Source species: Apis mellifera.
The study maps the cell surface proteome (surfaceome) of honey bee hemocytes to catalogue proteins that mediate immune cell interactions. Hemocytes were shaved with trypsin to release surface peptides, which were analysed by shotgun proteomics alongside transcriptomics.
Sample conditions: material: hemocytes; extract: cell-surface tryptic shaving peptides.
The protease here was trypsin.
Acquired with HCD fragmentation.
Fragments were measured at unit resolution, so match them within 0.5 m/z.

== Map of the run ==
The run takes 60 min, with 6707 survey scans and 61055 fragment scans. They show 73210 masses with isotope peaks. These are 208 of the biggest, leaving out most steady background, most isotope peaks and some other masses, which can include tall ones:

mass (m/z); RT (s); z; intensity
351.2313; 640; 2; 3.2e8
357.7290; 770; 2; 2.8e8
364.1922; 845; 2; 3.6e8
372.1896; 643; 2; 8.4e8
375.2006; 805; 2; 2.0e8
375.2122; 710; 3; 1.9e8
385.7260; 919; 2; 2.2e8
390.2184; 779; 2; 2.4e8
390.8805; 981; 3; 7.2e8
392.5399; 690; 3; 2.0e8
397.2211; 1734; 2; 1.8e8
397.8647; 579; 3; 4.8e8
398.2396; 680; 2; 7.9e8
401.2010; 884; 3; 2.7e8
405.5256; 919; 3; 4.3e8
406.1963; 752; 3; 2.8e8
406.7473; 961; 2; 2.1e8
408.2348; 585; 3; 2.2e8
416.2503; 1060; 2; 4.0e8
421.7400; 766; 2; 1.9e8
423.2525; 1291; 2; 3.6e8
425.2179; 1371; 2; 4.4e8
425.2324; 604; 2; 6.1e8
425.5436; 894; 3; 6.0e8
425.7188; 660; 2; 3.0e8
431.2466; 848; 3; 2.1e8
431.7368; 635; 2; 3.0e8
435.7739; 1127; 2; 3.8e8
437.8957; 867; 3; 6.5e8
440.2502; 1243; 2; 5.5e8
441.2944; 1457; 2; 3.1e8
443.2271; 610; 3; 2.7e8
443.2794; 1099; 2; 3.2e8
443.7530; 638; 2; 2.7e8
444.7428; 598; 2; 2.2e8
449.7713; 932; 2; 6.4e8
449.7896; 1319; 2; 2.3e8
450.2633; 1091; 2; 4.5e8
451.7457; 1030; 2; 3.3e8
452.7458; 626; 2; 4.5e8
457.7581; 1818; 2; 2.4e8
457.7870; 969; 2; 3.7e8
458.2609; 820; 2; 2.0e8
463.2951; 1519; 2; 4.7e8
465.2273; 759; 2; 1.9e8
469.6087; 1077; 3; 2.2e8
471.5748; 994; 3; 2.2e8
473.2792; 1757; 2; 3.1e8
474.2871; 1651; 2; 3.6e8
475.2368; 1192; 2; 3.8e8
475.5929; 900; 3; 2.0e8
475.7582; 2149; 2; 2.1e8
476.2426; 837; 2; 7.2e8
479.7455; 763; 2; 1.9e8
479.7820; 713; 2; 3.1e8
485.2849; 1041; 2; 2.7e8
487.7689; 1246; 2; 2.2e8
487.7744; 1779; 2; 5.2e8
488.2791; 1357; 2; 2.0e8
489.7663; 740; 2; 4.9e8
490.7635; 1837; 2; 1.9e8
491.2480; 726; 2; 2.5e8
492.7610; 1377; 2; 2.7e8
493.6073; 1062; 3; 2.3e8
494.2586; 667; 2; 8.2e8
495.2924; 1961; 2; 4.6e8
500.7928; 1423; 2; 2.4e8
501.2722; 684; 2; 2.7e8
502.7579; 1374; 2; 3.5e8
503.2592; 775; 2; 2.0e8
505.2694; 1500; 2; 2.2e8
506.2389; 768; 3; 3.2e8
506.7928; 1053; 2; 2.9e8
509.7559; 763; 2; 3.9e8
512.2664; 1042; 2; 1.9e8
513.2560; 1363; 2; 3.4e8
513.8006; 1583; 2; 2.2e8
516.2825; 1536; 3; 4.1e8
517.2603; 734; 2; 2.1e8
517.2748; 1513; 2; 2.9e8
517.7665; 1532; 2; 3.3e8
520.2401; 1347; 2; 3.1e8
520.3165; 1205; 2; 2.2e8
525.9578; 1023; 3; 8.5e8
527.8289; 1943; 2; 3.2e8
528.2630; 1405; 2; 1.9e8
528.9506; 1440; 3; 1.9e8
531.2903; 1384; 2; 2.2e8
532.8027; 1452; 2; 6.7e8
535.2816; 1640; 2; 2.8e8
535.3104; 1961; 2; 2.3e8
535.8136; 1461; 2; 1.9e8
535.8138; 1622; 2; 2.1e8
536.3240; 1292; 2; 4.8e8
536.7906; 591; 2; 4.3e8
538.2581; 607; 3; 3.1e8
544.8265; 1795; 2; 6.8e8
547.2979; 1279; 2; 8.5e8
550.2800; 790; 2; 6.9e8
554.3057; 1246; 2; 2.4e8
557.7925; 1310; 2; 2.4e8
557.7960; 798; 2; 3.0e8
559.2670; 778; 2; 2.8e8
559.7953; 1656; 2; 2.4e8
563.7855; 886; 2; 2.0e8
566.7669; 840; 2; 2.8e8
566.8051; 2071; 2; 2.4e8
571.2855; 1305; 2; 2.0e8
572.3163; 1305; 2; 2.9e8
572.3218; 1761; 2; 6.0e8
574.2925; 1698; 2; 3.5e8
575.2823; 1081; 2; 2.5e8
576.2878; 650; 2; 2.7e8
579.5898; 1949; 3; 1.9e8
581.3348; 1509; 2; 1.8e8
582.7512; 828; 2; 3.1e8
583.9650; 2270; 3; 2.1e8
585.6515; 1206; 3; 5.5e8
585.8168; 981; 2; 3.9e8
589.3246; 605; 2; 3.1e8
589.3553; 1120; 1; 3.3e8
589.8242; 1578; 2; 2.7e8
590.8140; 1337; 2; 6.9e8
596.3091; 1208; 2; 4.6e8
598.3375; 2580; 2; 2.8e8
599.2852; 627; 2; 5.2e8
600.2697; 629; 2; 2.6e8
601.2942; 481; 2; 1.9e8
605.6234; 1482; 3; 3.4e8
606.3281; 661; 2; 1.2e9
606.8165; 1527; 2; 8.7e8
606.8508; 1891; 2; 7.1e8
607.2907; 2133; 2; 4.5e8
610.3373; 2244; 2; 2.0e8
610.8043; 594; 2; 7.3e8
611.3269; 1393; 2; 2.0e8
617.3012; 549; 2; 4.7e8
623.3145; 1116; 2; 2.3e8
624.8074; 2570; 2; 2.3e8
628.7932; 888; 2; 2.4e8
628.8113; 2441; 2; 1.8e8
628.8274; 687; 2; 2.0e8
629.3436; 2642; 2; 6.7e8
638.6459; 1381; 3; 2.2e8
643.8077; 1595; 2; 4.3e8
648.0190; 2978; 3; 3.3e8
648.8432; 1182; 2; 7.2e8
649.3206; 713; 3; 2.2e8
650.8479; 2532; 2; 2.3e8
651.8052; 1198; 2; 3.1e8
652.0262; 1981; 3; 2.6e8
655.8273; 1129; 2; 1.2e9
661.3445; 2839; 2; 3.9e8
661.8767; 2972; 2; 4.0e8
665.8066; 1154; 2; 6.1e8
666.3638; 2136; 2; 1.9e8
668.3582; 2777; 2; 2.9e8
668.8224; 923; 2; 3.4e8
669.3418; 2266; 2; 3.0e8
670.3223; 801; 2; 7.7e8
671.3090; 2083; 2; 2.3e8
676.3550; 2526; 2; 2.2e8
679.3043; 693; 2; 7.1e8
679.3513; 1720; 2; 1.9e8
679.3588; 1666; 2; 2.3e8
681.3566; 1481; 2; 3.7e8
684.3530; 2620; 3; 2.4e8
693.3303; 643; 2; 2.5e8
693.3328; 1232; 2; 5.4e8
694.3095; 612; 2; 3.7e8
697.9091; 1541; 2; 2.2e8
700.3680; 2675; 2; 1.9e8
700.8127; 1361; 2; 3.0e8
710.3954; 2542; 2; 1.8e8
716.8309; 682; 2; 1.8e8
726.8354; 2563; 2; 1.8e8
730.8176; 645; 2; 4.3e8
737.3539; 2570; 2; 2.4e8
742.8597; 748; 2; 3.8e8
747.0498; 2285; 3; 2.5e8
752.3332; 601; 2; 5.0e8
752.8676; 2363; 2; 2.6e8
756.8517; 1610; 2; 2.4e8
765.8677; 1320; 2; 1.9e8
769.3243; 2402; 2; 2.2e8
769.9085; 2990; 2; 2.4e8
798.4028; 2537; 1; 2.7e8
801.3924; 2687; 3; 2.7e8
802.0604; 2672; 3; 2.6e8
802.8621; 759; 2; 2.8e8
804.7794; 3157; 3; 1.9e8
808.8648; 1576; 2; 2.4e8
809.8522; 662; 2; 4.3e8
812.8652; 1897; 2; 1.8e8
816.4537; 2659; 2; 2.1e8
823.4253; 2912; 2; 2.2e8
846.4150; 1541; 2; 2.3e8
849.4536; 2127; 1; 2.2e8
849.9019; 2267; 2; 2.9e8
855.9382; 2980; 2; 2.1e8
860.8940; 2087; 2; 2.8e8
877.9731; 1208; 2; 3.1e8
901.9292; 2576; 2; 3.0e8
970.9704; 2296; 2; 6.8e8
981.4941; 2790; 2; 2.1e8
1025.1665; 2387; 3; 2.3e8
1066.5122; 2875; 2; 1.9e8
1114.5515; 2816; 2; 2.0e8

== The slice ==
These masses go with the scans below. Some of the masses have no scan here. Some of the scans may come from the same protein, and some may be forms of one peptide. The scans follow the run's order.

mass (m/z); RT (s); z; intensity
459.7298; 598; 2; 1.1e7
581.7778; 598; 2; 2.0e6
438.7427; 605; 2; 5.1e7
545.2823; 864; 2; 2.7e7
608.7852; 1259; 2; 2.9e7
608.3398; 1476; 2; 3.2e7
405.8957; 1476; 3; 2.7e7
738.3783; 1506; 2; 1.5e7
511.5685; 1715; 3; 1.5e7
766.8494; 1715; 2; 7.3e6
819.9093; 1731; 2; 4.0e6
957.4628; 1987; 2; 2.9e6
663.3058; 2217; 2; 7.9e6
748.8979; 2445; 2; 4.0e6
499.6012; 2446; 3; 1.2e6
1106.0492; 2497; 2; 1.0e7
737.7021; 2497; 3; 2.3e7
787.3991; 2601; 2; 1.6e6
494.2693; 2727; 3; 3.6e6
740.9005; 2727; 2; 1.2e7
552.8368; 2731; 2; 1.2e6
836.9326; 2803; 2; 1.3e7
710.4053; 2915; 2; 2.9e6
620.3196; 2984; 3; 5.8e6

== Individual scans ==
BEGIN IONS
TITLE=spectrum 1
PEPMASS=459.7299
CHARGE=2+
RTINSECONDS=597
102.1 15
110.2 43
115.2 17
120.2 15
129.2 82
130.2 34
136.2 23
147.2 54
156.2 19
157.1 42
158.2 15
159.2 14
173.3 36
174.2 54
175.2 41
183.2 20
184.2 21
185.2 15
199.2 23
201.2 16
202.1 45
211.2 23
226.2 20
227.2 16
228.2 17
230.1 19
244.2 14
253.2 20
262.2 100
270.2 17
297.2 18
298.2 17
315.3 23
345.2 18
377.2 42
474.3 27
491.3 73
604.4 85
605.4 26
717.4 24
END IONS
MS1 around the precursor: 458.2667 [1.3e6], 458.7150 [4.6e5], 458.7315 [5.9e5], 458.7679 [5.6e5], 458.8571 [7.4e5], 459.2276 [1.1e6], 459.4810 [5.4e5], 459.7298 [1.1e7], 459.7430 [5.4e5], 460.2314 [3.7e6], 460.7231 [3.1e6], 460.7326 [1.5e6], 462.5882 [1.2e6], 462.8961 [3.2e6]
Peptide call: NSLLNDDK [very strong, 99%]
Protein: Neprilysin-1 (100577845, A0A7M7GU97)
Peak labels: 129.2 -> y1-H2O | 147.2 -> y1 | 174.2 -> a2 | 184.2 -> b2-H2O | 202.1 -> b2 | 244.2 -> y2-H2O | 262.2 -> y2 | 297.2 -> b3-H2O | 315.3 -> b3 | 377.2 -> y3 | 474.3 -> y4-NH3 | 491.3 -> y4 | 604.4 -> y5 | 605.4 -> y5 isotope | 717.4 -> y6

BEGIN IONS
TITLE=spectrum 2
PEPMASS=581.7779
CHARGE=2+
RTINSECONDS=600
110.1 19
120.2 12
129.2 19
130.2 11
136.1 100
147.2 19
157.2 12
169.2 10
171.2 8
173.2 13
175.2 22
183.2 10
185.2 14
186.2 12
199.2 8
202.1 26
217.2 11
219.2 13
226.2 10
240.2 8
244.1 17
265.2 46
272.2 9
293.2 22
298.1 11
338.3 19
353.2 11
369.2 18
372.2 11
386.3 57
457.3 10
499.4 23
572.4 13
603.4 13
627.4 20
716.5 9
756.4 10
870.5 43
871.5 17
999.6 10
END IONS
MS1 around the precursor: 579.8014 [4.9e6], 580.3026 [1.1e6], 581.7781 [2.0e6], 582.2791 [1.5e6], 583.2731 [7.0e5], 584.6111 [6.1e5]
Peptide call: YENEQLPNR [very strong, 99%]
Protein: Neprilysin-1 (100577845, A0A7M7GU97)
Peak labels: 157.2 -> y1-H2O | 175.2 -> y1 | 265.2 -> a2 | 272.2 -> y2-NH3 | 293.2 -> b2 | 369.2 -> y3-NH3 | 386.3 -> y3 | 499.4 -> y4 | 627.4 -> y5 | 756.4 -> y6 | 870.5 -> y7 | 871.5 -> y7 isotope | 999.6 -> y8

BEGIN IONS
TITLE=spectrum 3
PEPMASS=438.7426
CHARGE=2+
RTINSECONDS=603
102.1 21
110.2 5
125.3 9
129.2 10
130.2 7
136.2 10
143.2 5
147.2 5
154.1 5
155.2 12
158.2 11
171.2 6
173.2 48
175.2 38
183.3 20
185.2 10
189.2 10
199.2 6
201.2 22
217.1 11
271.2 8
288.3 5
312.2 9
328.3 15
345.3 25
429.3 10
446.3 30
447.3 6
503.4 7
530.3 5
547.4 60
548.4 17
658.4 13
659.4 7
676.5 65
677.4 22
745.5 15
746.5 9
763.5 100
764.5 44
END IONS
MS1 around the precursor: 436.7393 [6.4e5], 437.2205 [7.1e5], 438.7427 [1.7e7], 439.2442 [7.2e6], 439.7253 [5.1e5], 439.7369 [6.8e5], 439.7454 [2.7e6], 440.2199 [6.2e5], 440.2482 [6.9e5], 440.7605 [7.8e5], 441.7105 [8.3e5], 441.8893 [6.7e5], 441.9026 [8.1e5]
Peptide call: LSETTGLR [very strong, 99%]
Protein: Neprilysin-1 (100577845, A0A7M7GU97)
Peak labels: 158.2 -> y1-NH3 | 173.2 -> a2 | 175.2 -> y1 | 183.3 -> b2-H2O | 201.2 -> b2 | 271.2 -> y2-NH3 | 288.3 -> y2 | 312.2 -> b3-H2O | 328.3 -> y3-NH3 | 345.3 -> y3 | 429.3 -> y4-NH3 | 446.3 -> y4 | 447.3 -> y4 isotope | 530.3 -> y5-NH3 | 547.4 -> y5 | 548.4 -> y5 isotope | 658.4 -> y6-H2O | 676.5 -> y6 | 677.4 -> y6 isotope | 745.5 -> y7-H2O | 763.5 -> y7 | 764.5 -> y7 isotope

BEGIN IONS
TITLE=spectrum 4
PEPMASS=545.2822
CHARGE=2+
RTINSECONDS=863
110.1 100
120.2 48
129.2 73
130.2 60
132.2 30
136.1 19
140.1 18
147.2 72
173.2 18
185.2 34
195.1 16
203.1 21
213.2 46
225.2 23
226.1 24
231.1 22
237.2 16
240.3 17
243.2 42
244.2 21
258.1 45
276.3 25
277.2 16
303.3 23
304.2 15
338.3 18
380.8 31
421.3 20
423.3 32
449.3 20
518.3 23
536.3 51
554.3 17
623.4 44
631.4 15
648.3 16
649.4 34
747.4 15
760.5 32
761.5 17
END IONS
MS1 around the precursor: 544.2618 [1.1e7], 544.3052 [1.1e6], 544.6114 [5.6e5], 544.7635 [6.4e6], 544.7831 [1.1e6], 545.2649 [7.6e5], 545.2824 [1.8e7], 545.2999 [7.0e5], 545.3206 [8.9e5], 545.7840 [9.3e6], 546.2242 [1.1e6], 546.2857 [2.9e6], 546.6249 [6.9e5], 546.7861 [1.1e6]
Peptide call: ETVHSIFEK [very strong, 99%]
Protein: Neprilysin-1 (100577845, A0A7M7GU97)
Peak labels: 110.1 -> immonium H | 120.2 -> immonium F | 129.2 -> y1-H2O | 147.2 -> y1 | 203.1 -> a2 | 213.2 -> b2-H2O | 231.1 -> b2 | 276.3 -> y2 | 380.8 -> y6++ | 423.3 -> y3 | 449.3 -> b4-H2O | 554.3 -> b5 | 623.4 -> y5 | 649.4 -> b6-H2O | 760.5 -> y6 | 761.5 -> y6 isotope

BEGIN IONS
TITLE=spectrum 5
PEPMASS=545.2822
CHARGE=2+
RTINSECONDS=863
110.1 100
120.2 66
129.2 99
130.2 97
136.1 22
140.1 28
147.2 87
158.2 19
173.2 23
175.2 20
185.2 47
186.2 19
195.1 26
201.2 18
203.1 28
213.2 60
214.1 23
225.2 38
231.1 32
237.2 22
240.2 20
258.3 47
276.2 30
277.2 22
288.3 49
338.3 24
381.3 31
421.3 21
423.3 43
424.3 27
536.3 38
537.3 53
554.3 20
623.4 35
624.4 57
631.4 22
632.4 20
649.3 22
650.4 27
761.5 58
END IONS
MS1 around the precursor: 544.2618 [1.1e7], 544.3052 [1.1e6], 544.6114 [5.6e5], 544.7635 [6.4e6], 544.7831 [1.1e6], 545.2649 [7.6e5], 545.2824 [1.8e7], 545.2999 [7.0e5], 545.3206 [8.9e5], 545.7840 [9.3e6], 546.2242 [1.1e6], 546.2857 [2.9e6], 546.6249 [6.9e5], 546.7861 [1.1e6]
The same precursor as scan 4 and at about the same time. Shared peaks include that scan's b2, b5, y1, y2, y3 and y5.
Peptide call: ETVHSIFEK [very strong, 99%]
Protein: Neprilysin-1 (100577845, A0A7M7GU97)
Peak labels: 110.1 -> immonium H | 120.2 -> immonium F | 129.2 -> y1-H2O | 147.2 -> y1 | 203.1 -> a2 | 213.2 -> b2-H2O | 231.1 -> b2 | 276.2 -> y2 | 421.3 -> y7-H2O++ | 423.3 -> y3 | 554.3 -> b5 | 623.4 -> y5 | 649.3 -> b6-H2O

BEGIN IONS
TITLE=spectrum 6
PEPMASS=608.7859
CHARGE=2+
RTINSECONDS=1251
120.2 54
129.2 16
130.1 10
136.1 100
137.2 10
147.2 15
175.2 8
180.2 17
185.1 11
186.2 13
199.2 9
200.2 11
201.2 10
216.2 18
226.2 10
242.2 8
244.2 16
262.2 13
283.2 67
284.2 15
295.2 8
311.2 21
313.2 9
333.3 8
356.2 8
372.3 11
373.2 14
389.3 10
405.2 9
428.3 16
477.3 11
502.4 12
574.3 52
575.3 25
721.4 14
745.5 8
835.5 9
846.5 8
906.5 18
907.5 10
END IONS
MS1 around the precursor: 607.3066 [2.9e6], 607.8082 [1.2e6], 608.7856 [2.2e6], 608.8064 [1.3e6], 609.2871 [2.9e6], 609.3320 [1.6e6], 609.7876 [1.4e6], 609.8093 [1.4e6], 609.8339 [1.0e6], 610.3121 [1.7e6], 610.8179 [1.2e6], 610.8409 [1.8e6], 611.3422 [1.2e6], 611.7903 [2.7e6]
Peptide call: YFANFPSQDK [very strong, 99%]
Protein: Neprilysin-1 (100577845, A0A7M7GU97)
Peak labels: 120.2 -> immonium F | 129.2 -> y1-H2O | 147.2 -> y1 | 244.2 -> y2-H2O | 262.2 -> y2 | 283.2 -> a2 | 311.2 -> b2 | 372.3 -> y3-H2O | 373.2 -> y3-NH3 | 477.3 -> y4 | 574.3 -> y5 | 575.3 -> y5 isotope | 721.4 -> y6 | 835.5 -> y7 | 906.5 -> y8 | 907.5 -> y8 isotope

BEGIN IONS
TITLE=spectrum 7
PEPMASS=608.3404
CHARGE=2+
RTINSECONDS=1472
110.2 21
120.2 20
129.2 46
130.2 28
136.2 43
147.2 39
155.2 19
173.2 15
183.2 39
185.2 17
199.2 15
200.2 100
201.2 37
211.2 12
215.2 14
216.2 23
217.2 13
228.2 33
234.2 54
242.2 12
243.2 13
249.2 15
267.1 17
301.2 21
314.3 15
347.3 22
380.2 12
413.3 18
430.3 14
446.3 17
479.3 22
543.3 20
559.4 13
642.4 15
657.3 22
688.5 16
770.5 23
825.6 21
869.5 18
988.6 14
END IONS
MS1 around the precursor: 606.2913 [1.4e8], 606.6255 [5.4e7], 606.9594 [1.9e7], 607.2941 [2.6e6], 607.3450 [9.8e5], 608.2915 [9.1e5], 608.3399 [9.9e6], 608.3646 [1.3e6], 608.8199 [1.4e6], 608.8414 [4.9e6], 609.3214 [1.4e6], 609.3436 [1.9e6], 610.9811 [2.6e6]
Peptide call: NLYHELVLSK [very strong, 99%]
Protein: Neprilysin-1 (100577845, A0A7M7GU97)
Peak labels: 110.2 -> immonium H | 129.2 -> y1-H2O | 136.2 -> immonium Y | 147.2 -> y1 | 200.2 -> a2 | 211.2 -> b2-NH3 | 216.2 -> y2-H2O | 228.2 -> b2 | 234.2 -> y2 | 347.3 -> y3 | 413.3 -> y7++ | 446.3 -> y4 | 559.4 -> y5 | 657.3 -> b5 | 688.5 -> y6 | 770.5 -> b6 | 825.6 -> y7 | 869.5 -> b7 | 988.6 -> y8

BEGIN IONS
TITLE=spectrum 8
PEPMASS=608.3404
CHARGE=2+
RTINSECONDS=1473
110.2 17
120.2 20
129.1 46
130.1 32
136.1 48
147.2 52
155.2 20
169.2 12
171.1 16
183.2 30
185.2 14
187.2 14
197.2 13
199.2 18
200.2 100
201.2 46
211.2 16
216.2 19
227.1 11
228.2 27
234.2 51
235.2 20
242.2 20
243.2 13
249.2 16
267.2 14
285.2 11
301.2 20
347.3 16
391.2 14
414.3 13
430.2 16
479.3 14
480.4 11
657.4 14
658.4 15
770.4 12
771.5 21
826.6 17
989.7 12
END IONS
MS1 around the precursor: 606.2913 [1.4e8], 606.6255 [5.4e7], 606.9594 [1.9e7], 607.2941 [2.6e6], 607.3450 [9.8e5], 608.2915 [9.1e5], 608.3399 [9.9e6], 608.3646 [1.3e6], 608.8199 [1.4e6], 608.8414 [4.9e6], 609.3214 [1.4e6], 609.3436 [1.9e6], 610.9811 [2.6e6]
Same precursor as scan 7 and at about the same time. Shared peaks include that scan's b2, b5, b6, y1, y2 and y3.
Peptide call: NLYHELVLSK [very strong, 99%]
Protein: Neprilysin-1 (100577845, A0A7M7GU97)
Peak labels: 110.2 -> immonium H | 129.1 -> y1-H2O | 136.1 -> immonium Y | 147.2 -> y1 | 200.2 -> a2 | 211.2 -> b2-NH3 | 216.2 -> y2-H2O | 228.2 -> b2 | 234.2 -> y2 | 347.3 -> y3 | 391.2 -> b3 | 657.4 -> b5 | 770.4 -> b6

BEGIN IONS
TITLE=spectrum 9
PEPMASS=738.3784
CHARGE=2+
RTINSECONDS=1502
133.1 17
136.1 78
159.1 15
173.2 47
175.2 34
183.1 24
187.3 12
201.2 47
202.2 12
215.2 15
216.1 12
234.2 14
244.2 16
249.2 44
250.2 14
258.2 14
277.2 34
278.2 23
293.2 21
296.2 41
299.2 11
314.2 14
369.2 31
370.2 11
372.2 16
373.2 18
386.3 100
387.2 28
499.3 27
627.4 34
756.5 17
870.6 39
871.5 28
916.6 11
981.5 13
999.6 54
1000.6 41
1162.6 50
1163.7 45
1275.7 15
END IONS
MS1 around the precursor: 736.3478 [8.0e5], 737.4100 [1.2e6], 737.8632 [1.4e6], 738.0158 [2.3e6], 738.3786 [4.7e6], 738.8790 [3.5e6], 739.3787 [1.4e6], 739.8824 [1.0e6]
Against scan 2, the neutral mass is about 313.20 Da heavier. The peaks in common include scan 2's y1, y3, y4, y5, y6, y7 and y8.
Peptide call: ISLYENEQLPNR [very strong, 99%]
Protein: Neprilysin-1 (100577845, A0A7M7GU97)
Peak labels: 136.1 -> immonium Y | 173.2 -> a2 | 175.2 -> y1 | 183.1 -> b2-H2O | 201.2 -> b2 | 296.2 -> b3-H2O | 314.2 -> b3 | 369.2 -> y3-NH3 | 386.3 -> y3 | 387.2 -> y3 isotope | 499.3 -> y4 | 627.4 -> y5 | 756.5 -> y6 | 870.6 -> y7 | 871.5 -> y7 isotope | 981.5 -> y8-H2O | 999.6 -> y8 | 1000.6 -> y8 isotope | 1162.6 -> y9 | 1163.7 -> y9 isotope | 1275.7 -> y10

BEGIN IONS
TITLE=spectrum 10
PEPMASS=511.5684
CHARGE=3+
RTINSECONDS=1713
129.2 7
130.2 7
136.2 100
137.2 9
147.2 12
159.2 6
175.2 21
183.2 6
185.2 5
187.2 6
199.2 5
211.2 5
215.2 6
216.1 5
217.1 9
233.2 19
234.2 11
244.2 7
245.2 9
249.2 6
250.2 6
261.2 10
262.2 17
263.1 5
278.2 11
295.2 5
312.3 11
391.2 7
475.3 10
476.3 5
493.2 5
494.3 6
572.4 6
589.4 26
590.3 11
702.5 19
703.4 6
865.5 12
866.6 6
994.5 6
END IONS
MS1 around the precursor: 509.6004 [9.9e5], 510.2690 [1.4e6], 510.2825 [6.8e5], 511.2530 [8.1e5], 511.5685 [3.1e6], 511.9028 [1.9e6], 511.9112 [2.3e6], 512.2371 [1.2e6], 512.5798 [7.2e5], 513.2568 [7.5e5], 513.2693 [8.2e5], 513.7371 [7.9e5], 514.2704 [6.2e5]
Peptide call: YNFNEYINYHR [very strong, 99%]
Protein: Neprilysin-1 (100577845, A0A7M7GU97)
Peak labels: 136.2 -> immonium Y | 175.2 -> y1 | 261.2 -> b2-NH3 | 278.2 -> b2 | 312.3 -> y2 | 475.3 -> y3 | 572.4 -> y4-NH3 | 589.4 -> y4 | 590.3 -> y4 isotope | 702.5 -> y5 | 703.4 -> y5 isotope | 865.5 -> y6 | 866.6 -> y6 isotope | 994.5 -> y7

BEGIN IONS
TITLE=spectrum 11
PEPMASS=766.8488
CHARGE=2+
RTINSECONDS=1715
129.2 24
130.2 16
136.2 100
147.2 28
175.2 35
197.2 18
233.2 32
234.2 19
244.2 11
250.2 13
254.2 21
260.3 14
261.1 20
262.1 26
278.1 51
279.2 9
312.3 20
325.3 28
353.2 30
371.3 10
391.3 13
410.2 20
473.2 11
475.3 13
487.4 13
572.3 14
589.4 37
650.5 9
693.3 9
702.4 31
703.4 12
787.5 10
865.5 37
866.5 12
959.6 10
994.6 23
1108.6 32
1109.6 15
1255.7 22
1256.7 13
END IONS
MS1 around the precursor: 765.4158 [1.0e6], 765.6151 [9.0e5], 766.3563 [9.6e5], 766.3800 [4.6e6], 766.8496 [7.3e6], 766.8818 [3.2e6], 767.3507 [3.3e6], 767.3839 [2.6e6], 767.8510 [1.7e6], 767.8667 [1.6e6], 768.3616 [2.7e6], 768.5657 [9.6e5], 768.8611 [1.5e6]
Same neutral mass as scan 10, in a different charge state and at about the same time. Shared peaks include that scan's b2, y1, y2, y3, y4, y5, y6 and y7.
Peptide call: YNFNEYINYHR [very strong, 99%]
Protein: Neprilysin-1 (100577845, A0A7M7GU97)
Peak labels: 175.2 -> y1 | 250.2 -> a2 | 260.3 -> b2-H2O | 261.1 -> b2-NH3 | 278.1 -> b2 | 312.3 -> y2 | 475.3 -> y3 | 572.3 -> y4-NH3 | 589.4 -> y4 | 702.4 -> y5 | 703.4 -> y5 isotope | 865.5 -> y6 | 866.5 -> y6 isotope | 994.6 -> y7 | 1108.6 -> y8 | 1109.6 -> y8 isotope | 1255.7 -> y9 | 1256.7 -> y9 isotope

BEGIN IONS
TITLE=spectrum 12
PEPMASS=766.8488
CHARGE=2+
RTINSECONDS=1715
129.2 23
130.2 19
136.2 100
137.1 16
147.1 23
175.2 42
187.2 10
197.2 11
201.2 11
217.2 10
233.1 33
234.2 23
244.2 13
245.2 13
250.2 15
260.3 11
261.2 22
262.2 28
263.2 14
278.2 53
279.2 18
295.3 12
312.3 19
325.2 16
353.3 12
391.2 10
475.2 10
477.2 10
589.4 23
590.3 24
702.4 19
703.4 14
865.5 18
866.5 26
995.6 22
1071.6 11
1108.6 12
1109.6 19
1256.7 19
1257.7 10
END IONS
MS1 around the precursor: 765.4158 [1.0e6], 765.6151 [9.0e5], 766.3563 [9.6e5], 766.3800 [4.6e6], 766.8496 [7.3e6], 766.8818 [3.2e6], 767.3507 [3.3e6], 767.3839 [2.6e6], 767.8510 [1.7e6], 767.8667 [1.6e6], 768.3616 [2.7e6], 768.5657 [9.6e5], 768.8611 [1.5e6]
The same precursor as scan 11 and at about the same time. The peaks in common include scan 11's b2, y1, y2, y3, y4, y5, y6 and y8.
Peptide call: YNFNEYINYHR [very strong, 99%]
Protein: Neprilysin-1 (100577845, A0A7M7GU97)
Peak labels: 175.2 -> y1 | 250.2 -> a2 | 260.3 -> b2-H2O | 261.2 -> b2-NH3 | 278.2 -> b2 | 295.3 -> y2-NH3 | 312.3 -> y2 | 475.2 -> y3 | 589.4 -> y4 | 702.4 -> y5 | 865.5 -> y6 | 1108.6 -> y8

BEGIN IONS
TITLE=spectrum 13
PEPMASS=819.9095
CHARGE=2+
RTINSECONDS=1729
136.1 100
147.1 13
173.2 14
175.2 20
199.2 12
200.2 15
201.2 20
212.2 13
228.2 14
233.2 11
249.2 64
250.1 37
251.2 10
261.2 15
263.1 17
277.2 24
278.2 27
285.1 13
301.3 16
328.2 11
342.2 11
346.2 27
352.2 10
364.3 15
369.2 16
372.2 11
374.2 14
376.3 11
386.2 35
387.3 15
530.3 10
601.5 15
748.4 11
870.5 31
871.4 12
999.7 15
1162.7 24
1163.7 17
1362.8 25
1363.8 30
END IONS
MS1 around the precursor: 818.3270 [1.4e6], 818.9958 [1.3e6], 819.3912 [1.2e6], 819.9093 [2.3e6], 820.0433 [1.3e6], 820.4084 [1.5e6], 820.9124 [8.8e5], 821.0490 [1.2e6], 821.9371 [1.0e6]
Against scan 9, the neutral mass is about 163.06 Da heavier. Recurring here: that scan's y1, y3, y7, y8 and y9. Shifted by that mass: that scan's b2 to 364.3 (b3 here).
Peptide call: YISLYENEQLPNR [very strong, 99%]
Protein: Neprilysin-1 (100577845, A0A7M7GU97)
Peak labels: 175.2 -> y1 | 249.2 -> a2 | 277.2 -> b2 | 346.2 -> b3-H2O | 364.3 -> b3 | 369.2 -> y3-NH3 | 386.2 -> y3 | 870.5 -> y7 | 871.4 -> y7 isotope | 999.7 -> y8 | 1162.7 -> y9 | 1163.7 -> y9 isotope | 1362.8 -> y11

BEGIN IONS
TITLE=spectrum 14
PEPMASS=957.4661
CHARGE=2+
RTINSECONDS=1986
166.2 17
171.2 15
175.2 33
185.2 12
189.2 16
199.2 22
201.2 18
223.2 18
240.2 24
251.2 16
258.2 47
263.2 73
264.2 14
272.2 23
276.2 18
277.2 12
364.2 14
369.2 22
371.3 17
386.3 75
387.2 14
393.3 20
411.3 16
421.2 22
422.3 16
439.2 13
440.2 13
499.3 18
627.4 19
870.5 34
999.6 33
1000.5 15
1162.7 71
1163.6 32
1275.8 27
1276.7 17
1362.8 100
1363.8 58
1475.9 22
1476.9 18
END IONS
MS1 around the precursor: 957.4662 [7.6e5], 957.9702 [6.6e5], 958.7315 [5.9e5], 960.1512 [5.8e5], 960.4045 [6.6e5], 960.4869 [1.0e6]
Compared with scan 13, this peptide measures about 275.11 Da heavier. Shared peaks include scan 13's y1, y3, y7, y8, y9 and y11.
Peptide call: TSSYISLYENEQLPNR [very strong, 99%]
Protein: Neprilysin-1 (100577845, A0A7M7GU97)
Peak labels: 171.2 -> b2-H2O | 175.2 -> y1 | 189.2 -> b2 | 258.2 -> b3-H2O | 272.2 -> y2-NH3 | 276.2 -> b3 | 369.2 -> y3-NH3 | 386.3 -> y3 | 387.2 -> y3 isotope | 411.3 -> a4 | 421.2 -> b4-H2O | 439.2 -> b4 | 499.3 -> y4 | 627.4 -> y5 | 870.5 -> y7 | 999.6 -> y8 | 1000.5 -> y8 isotope | 1162.7 -> y9 | 1163.6 -> y9 isotope | 1275.8 -> y10 | 1276.7 -> y10 isotope | 1362.8 -> y11 | 1363.8 -> y11 isotope | 1475.9 -> y12 | 1476.9 -> y12 isotope

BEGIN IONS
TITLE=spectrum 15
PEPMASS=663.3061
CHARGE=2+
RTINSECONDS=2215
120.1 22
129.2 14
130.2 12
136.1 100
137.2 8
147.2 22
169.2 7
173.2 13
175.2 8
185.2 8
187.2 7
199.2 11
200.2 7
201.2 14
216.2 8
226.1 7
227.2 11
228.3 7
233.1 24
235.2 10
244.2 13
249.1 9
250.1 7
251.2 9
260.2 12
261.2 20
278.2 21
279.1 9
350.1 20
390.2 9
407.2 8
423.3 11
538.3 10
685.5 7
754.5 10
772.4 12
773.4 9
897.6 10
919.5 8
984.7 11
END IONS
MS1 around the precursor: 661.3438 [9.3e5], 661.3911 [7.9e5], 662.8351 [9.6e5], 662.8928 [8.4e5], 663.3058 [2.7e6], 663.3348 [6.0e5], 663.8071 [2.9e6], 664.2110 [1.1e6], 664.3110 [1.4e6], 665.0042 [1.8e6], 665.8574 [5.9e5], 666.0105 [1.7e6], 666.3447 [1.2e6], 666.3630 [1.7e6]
Peptide call: YNEFSFDYIK [very strong, 99%]
Protein: Neprilysin-1 (100577845, A0A7M7GU97)
Peak labels: 120.1 -> immonium F | 129.2 -> y1-H2O | 147.2 -> y1 | 260.2 -> y2 | 261.2 -> b2-NH3 | 278.2 -> b2 | 390.2 -> b3-NH3 | 407.2 -> b3 | 423.3 -> y3 | 538.3 -> y4 | 685.5 -> y5 | 754.5 -> y6-H2O | 772.4 -> y6 | 919.5 -> y7

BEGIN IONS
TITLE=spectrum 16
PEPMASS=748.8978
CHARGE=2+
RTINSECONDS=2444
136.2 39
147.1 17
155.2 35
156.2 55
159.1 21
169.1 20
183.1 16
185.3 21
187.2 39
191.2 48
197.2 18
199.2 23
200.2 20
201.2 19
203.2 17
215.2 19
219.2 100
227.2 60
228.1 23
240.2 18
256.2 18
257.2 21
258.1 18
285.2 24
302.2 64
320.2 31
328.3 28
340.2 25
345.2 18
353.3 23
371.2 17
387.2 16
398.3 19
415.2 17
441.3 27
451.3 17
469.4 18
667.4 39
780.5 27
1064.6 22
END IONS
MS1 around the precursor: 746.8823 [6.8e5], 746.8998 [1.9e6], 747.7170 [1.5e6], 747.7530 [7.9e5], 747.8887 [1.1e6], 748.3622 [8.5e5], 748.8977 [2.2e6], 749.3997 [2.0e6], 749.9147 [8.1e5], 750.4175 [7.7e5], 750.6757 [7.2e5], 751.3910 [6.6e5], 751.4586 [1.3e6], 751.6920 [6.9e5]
Peptide call: M[Oxidation]ATIGNIIAQQIAH [very strong, 99%]
Protein: Neprilysin-1 (100577845, A0A7M7GU97)
Peak labels: 156.2 -> y1 | 191.2 -> a2 | 219.2 -> b2 | 227.2 -> y2 | 302.2 -> b3-H2O | 320.2 -> b3 | 340.2 -> y3 | 415.2 -> b4-H2O | 451.3 -> y4-NH3 | 667.4 -> y6 | 780.5 -> y7 | 1064.6 -> y10

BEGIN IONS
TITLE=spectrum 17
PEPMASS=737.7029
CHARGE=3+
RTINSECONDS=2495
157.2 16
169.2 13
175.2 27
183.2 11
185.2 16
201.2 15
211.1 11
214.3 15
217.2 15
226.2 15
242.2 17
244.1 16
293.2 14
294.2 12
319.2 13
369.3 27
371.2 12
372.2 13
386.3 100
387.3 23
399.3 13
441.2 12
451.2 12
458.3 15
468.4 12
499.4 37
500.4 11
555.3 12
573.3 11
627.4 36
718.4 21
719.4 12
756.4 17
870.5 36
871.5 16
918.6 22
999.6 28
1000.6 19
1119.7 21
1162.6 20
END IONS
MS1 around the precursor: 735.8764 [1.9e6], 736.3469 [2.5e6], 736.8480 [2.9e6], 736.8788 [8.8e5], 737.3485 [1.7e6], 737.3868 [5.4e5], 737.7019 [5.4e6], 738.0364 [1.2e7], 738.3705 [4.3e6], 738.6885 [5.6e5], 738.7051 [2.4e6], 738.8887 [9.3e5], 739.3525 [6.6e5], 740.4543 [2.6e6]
Against scan 14, the neutral mass is about 297.17 Da heavier. The peaks in common include scan 14's y1, y3, y4, y5, y7, y8 and y9. Moved by the same mass: scan 14's b3 to 573.3 (b6 here).
Peptide call: SPLTSSYISLYENEQLPNR [very strong, 99%]
Protein: Neprilysin-1 (100577845, A0A7M7GU97)
Peak labels: 157.2 -> a2 or y1-H2O | 175.2 -> y1 | 185.2 -> b2 | 369.3 -> y3-NH3 | 386.3 -> y3 | 387.3 -> y3 isotope | 399.3 -> b4 | 458.3 -> a5 | 468.4 -> b5-H2O | 499.4 -> y4 | 500.4 -> y4 isotope | 555.3 -> b6-H2O | 573.3 -> b6 | 627.4 -> y5 | 718.4 -> b7-H2O | 719.4 -> b7-H2O isotope | 756.4 -> y6 | 870.5 -> y7 | 871.5 -> y7 isotope | 999.6 -> y8 | 1000.6 -> y8 isotope | 1162.6 -> y9

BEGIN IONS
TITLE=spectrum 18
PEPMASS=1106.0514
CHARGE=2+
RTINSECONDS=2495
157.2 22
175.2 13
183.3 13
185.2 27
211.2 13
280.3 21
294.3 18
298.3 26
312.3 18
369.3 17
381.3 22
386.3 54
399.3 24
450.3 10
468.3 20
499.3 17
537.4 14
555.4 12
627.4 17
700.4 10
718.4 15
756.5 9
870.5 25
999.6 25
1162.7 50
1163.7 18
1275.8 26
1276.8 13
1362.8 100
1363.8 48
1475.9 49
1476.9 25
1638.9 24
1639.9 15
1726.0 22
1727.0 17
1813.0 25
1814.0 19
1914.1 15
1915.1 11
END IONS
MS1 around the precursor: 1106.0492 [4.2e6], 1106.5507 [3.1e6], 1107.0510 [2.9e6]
The same neutral mass as scan 17, in a different charge state and at about the same time. Recurring here: scan 17's y1, y3, y4, y5, y6, y7, y8 and y9.
Peptide call: SPLTSSYISLYENEQLPNR [very strong, 99%]
Protein: Neprilysin-1 (100577845, A0A7M7GU97)
Peak labels: 157.2 -> a2 or y1-H2O | 175.2 -> y1 | 185.2 -> b2 | 280.3 -> b3-H2O | 298.3 -> b3 | 369.3 -> y3-NH3 | 381.3 -> b4-H2O | 386.3 -> y3 | 399.3 -> b4 | 468.3 -> b5-H2O | 499.3 -> y4 | 555.4 -> b6-H2O | 627.4 -> y5 | 718.4 -> b7-H2O | 756.5 -> y6 | 870.5 -> y7 | 999.6 -> y8 | 1162.7 -> y9 | 1163.7 -> y9 isotope | 1275.8 -> y10 | 1276.8 -> y10 isotope | 1362.8 -> y11 | 1363.8 -> y11 isotope | 1475.9 -> y12 | 1476.9 -> y12 isotope | 1638.9 -> y13 | 1639.9 -> y13 isotope | 1726.0 -> y14 | 1727.0 -> y14 isotope | 1813.0 -> y15 | 1814.0 -> y15 isotope | 1914.1 -> y16 | 1915.1 -> y16 isotope

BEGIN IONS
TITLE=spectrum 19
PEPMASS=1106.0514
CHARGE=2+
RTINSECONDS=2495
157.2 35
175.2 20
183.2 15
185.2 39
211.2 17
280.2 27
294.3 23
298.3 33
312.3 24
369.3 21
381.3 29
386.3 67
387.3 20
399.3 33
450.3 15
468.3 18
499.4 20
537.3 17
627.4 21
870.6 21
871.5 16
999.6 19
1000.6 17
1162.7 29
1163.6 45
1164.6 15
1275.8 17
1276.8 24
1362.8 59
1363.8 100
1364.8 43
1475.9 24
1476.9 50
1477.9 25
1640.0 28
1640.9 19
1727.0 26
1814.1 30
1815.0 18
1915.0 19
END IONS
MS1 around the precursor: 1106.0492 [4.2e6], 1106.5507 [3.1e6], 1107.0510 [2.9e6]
Same precursor as scan 18 and at about the same time. Recurring here: scan 18's y4, y5, y7, y8, y9, y10, y11 and y12.
Peptide call: SPLTSSYISLYENEQLPNR [very strong, 99%]
Protein: Neprilysin-1 (100577845, A0A7M7GU97)
Peak labels: 157.2 -> a2 | 175.2 -> y1 | 185.2 -> b2 | 280.2 -> b3-H2O | 298.3 -> b3 | 369.3 -> y3-NH3 | 381.3 -> b4-H2O | 386.3 -> y3 | 387.3 -> y3 isotope | 399.3 -> b4 | 468.3 -> b5-H2O | 499.4 -> y4 | 627.4 -> y5 | 870.6 -> y7 | 999.6 -> y8 | 1162.7 -> y9 | 1275.8 -> y10 | 1362.8 -> y11 | 1475.9 -> y12

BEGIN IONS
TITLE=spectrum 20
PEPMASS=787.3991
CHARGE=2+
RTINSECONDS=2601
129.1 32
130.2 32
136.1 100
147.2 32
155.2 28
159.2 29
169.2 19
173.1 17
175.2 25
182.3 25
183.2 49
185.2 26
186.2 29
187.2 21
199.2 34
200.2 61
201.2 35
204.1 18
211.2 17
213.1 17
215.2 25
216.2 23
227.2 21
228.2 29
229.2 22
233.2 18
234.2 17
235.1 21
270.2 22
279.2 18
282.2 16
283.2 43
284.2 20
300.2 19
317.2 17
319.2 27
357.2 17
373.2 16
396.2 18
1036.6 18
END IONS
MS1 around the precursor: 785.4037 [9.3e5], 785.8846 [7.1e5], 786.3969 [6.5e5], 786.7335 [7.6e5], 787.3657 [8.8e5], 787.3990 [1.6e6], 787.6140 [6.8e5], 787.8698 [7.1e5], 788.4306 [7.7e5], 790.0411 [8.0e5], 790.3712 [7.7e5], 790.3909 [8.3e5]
Peptide call: QVYFYNELAEGLK [weak, 45%] or none of these [weak, 55%]
Protein: Neprilysin-1 (100577845, A0A7M7GU97), if the peptide is right
Peak labels: 129.1 -> y1-H2O | 136.1 -> immonium Y | 147.2 -> y1 | 200.2 -> a2 | 211.2 -> b2-NH3 | 228.2 -> b2 | 300.2 -> y3-NH3 | 317.2 -> y3 | 373.2 -> b3-H2O | 1036.6 -> y9

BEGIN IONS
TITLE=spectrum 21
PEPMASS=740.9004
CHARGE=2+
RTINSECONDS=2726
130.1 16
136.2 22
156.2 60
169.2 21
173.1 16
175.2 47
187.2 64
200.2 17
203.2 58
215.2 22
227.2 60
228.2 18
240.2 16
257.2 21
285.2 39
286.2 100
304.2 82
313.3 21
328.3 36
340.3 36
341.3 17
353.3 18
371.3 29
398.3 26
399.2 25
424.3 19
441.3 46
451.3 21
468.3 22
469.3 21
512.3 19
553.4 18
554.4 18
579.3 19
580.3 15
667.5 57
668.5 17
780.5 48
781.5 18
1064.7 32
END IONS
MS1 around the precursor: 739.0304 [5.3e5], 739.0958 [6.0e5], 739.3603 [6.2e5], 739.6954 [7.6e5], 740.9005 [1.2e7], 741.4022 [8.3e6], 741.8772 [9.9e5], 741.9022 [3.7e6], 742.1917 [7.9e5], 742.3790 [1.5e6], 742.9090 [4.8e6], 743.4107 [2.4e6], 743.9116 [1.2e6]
Relative to scan 16, this peptide measures about 15.99 Da lighter. Shared peaks include scan 16's y1, y2, y3, y6, y7 and y10. Moved by the same mass: scan 16's b2 to 203.2, b3 to 304.2.
Peptide call: MATIGNIIAQQIAH [very strong, 99%]
Protein: Neprilysin-1 (100577845, A0A7M7GU97)
Peak labels: 156.2 -> y1 | 175.2 -> a2 | 203.2 -> b2 | 227.2 -> y2 | 286.2 -> b3-H2O | 304.2 -> b3 | 340.3 -> y3 | 451.3 -> y4-NH3 | 468.3 -> y4 | 579.3 -> y5-NH3 | 667.5 -> y6 | 668.5 -> y6 isotope | 780.5 -> y7 | 781.5 -> y7 isotope | 1064.7 -> y10

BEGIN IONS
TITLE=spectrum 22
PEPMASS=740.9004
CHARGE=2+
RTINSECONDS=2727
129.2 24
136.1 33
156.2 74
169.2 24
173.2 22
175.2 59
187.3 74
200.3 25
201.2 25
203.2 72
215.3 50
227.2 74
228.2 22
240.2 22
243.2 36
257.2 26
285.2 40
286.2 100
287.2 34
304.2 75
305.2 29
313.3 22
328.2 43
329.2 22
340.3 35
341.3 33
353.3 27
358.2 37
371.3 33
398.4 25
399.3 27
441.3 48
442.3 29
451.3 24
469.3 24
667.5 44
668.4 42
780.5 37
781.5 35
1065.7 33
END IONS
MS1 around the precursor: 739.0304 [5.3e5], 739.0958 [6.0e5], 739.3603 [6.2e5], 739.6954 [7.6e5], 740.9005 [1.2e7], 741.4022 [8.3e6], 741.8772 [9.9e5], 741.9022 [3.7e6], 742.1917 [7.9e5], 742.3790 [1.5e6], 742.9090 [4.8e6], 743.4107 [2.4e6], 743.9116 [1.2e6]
The same precursor as scan 21 and at about the same time. Recurring here: that scan's b2, b3, y1, y2, y3, y6 and y7.
Peptide call: MATIGNIIAQQIAH [very strong, 99%]
Protein: Neprilysin-1 (100577845, A0A7M7GU97)
Peak labels: 156.2 -> y1 | 175.2 -> a2 | 203.2 -> b2 | 227.2 -> y2 | 286.2 -> b3-H2O | 304.2 -> b3 | 340.3 -> y3 | 399.3 -> b4-H2O | 451.3 -> y4-NH3 | 667.5 -> y6 | 780.5 -> y7

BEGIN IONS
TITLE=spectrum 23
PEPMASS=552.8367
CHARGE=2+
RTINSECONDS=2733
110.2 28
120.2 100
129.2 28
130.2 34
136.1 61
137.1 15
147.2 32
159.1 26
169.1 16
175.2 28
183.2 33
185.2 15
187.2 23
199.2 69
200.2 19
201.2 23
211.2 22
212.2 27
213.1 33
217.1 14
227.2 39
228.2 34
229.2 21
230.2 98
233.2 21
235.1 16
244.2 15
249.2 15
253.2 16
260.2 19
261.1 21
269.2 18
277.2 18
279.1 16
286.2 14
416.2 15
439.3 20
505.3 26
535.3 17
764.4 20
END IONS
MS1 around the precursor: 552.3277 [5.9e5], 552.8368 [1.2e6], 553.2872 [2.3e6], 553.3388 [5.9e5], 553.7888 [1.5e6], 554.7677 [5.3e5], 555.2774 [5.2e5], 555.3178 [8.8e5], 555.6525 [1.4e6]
Peptide call: INIDLYIIK [very strong, 98%]
Protein: Neprilysin-1 (100577845, A0A7M7GU97)
Peak labels: 129.2 -> y1-H2O | 136.1 -> immonium Y | 147.2 -> y1 | 211.2 -> b2-NH3 | 260.2 -> y2 | 439.3 -> b4-NH3 or y7++ | 764.4 -> y6

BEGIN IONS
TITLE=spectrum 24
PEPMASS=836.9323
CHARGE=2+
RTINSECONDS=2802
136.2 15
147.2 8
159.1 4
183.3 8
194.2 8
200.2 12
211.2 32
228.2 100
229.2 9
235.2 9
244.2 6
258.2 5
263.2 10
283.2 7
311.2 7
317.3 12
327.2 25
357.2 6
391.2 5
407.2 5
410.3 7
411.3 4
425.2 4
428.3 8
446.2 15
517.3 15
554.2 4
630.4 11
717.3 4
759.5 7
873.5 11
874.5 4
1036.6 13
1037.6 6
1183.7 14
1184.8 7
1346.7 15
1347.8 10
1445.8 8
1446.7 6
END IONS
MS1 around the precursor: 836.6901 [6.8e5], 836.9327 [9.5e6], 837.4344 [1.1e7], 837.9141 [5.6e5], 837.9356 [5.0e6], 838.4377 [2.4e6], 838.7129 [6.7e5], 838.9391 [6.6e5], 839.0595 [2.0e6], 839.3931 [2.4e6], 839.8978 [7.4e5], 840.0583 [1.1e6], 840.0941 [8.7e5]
Peptide call: VQVYFYNELAEGLK [very strong, 99%]
Protein: Neprilysin-1 (100577845, A0A7M7GU97)
Peak labels: 136.2 -> immonium Y | 147.2 -> y1 | 200.2 -> a2 | 211.2 -> b2-NH3 | 228.2 -> b2 | 317.3 -> y3 | 327.2 -> b3 | 428.3 -> y4-H2O or y8-H2O++ | 446.2 -> y4 | 517.3 -> y5 | 630.4 -> y6 | 759.5 -> y7 | 873.5 -> y8 | 874.5 -> y8 isotope | 1036.6 -> y9 | 1037.6 -> y9 isotope | 1183.7 -> y10 | 1184.8 -> y10 isotope | 1346.7 -> y11 | 1347.8 -> y11 isotope | 1445.8 -> y12 | 1446.7 -> y12 isotope

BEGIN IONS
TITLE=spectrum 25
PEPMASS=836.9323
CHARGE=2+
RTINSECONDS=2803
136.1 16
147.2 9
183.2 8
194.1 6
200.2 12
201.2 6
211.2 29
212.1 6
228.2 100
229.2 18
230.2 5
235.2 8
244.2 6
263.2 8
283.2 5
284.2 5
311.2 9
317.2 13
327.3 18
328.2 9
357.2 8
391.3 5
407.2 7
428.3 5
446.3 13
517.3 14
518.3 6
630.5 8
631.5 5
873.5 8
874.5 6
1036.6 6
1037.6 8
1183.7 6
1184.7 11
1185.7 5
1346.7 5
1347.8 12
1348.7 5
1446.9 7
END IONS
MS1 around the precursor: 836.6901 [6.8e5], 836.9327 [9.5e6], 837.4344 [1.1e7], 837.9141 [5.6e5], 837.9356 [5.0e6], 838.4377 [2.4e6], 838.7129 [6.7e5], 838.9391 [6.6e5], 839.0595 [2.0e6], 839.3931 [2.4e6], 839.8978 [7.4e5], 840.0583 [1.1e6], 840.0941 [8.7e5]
The same precursor as scan 24 and at about the same time. The peaks in common include scan 24's y3, y4, y5, y6, y8, y9, y10 and y11.
Peptide call: VQVYFYNELAEGLK [very strong, 99%]
Protein: Neprilysin-1 (100577845, A0A7M7GU97)
Peak labels: 136.1 -> immonium Y | 147.2 -> y1 | 200.2 -> a2 | 211.2 -> b2-NH3 | 228.2 -> b2 | 317.2 -> y3 | 327.3 -> b3 | 446.3 -> y4 | 517.3 -> y5 | 518.3 -> y5 isotope | 630.5 -> y6 | 873.5 -> y8 | 1036.6 -> y9 | 1183.7 -> y10 | 1346.7 -> y11

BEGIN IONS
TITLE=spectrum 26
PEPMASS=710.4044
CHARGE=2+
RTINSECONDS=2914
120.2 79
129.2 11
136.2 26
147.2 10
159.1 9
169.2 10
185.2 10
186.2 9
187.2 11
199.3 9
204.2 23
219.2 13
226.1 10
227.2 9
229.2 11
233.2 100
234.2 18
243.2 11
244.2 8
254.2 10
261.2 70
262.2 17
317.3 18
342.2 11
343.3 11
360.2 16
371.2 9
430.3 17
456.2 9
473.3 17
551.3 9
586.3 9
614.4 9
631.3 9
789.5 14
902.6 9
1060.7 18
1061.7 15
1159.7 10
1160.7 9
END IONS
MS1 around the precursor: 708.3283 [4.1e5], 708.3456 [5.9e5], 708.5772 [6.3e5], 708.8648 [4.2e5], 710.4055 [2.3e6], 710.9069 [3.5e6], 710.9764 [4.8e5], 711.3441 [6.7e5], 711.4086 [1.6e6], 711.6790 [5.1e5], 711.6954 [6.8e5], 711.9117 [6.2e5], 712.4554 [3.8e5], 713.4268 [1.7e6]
Peptide call: IFVSALNNMLLGK [very strong, 99%]
Protein: Neprilysin-1 (100577845, A0A7M7GU97)
Peak labels: 120.2 -> immonium F | 129.2 -> y1-H2O | 147.2 -> y1 | 187.2 -> y2-NH3 | 204.2 -> y2 | 233.2 -> a2 | 243.2 -> b2-H2O | 261.2 -> b2 | 317.3 -> y3 | 342.2 -> b3-H2O | 360.2 -> b3 | 430.3 -> y4 | 631.3 -> b6 | 789.5 -> y7 | 902.6 -> y8 | 1060.7 -> y10 | 1061.7 -> y10 isotope | 1159.7 -> y11 | 1160.7 -> y11 isotope

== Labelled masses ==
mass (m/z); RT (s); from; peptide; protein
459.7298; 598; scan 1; NSLLNDDK; Neprilysin-1 (A0A7M7GU97)
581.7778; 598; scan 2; YENEQLPNR; Neprilysin-1 (A0A7M7GU97)
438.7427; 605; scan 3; LSETTGLR; Neprilysin-1 (A0A7M7GU97)
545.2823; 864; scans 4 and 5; ETVHSIFEK; Neprilysin-1 (A0A7M7GU97)
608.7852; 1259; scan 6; YFANFPSQDK; Neprilysin-1 (A0A7M7GU97)
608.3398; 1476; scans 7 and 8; NLYHELVLSK; Neprilysin-1 (A0A7M7GU97)
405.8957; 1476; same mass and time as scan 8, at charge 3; NLYHELVLSK; Neprilysin-1 (A0A7M7GU97)
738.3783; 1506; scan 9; ISLYENEQLPNR; Neprilysin-1 (A0A7M7GU97)
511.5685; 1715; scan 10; YNFNEYINYHR; Neprilysin-1 (A0A7M7GU97)
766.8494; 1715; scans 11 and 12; YNFNEYINYHR; Neprilysin-1 (A0A7M7GU97)
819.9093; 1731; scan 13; YISLYENEQLPNR; Neprilysin-1 (A0A7M7GU97)
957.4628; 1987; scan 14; TSSYISLYENEQLPNR; Neprilysin-1 (A0A7M7GU97)
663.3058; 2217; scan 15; YNEFSFDYIK; Neprilysin-1 (A0A7M7GU97)
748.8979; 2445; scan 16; M[Oxidation]ATIGNIIAQQIAH; Neprilysin-1 (A0A7M7GU97)
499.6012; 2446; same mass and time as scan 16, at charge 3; M[Oxidation]ATIGNIIAQQIAH; Neprilysin-1 (A0A7M7GU97)
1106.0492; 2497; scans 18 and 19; SPLTSSYISLYENEQLPNR; Neprilysin-1 (A0A7M7GU97)
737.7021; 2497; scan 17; SPLTSSYISLYENEQLPNR; Neprilysin-1 (A0A7M7GU97)
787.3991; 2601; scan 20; QVYFYNELAEGLK (only a guess); Neprilysin-1 (A0A7M7GU97), if the peptide is right
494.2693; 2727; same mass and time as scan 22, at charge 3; MATIGNIIAQQIAH; Neprilysin-1 (A0A7M7GU97)
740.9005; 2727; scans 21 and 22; MATIGNIIAQQIAH; Neprilysin-1 (A0A7M7GU97)
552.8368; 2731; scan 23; INIDLYIIK; Neprilysin-1 (A0A7M7GU97)
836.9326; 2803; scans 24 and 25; VQVYFYNELAEGLK; Neprilysin-1 (A0A7M7GU97)
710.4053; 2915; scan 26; IFVSALNNMLLGK; Neprilysin-1 (A0A7M7GU97)
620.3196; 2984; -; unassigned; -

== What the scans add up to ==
- Scans 1, 2, 3, 4, 5, 6, 7, 8, 9, 10, 11, 12, 13, 14, 15, 16, 17, 18, 19, 21, 22, 23, 24, 25 and 26: 16 peptides of Neprilysin-1 (100577845, A0A7M7GU97). These scans cover residues 509-517, 519-528, 573-586, 610-619, 657-665, 789-812, 830-837, 840-850, 880-887, 926-944 and 947-959 of its 989 residues. Scan 20 may belong here too.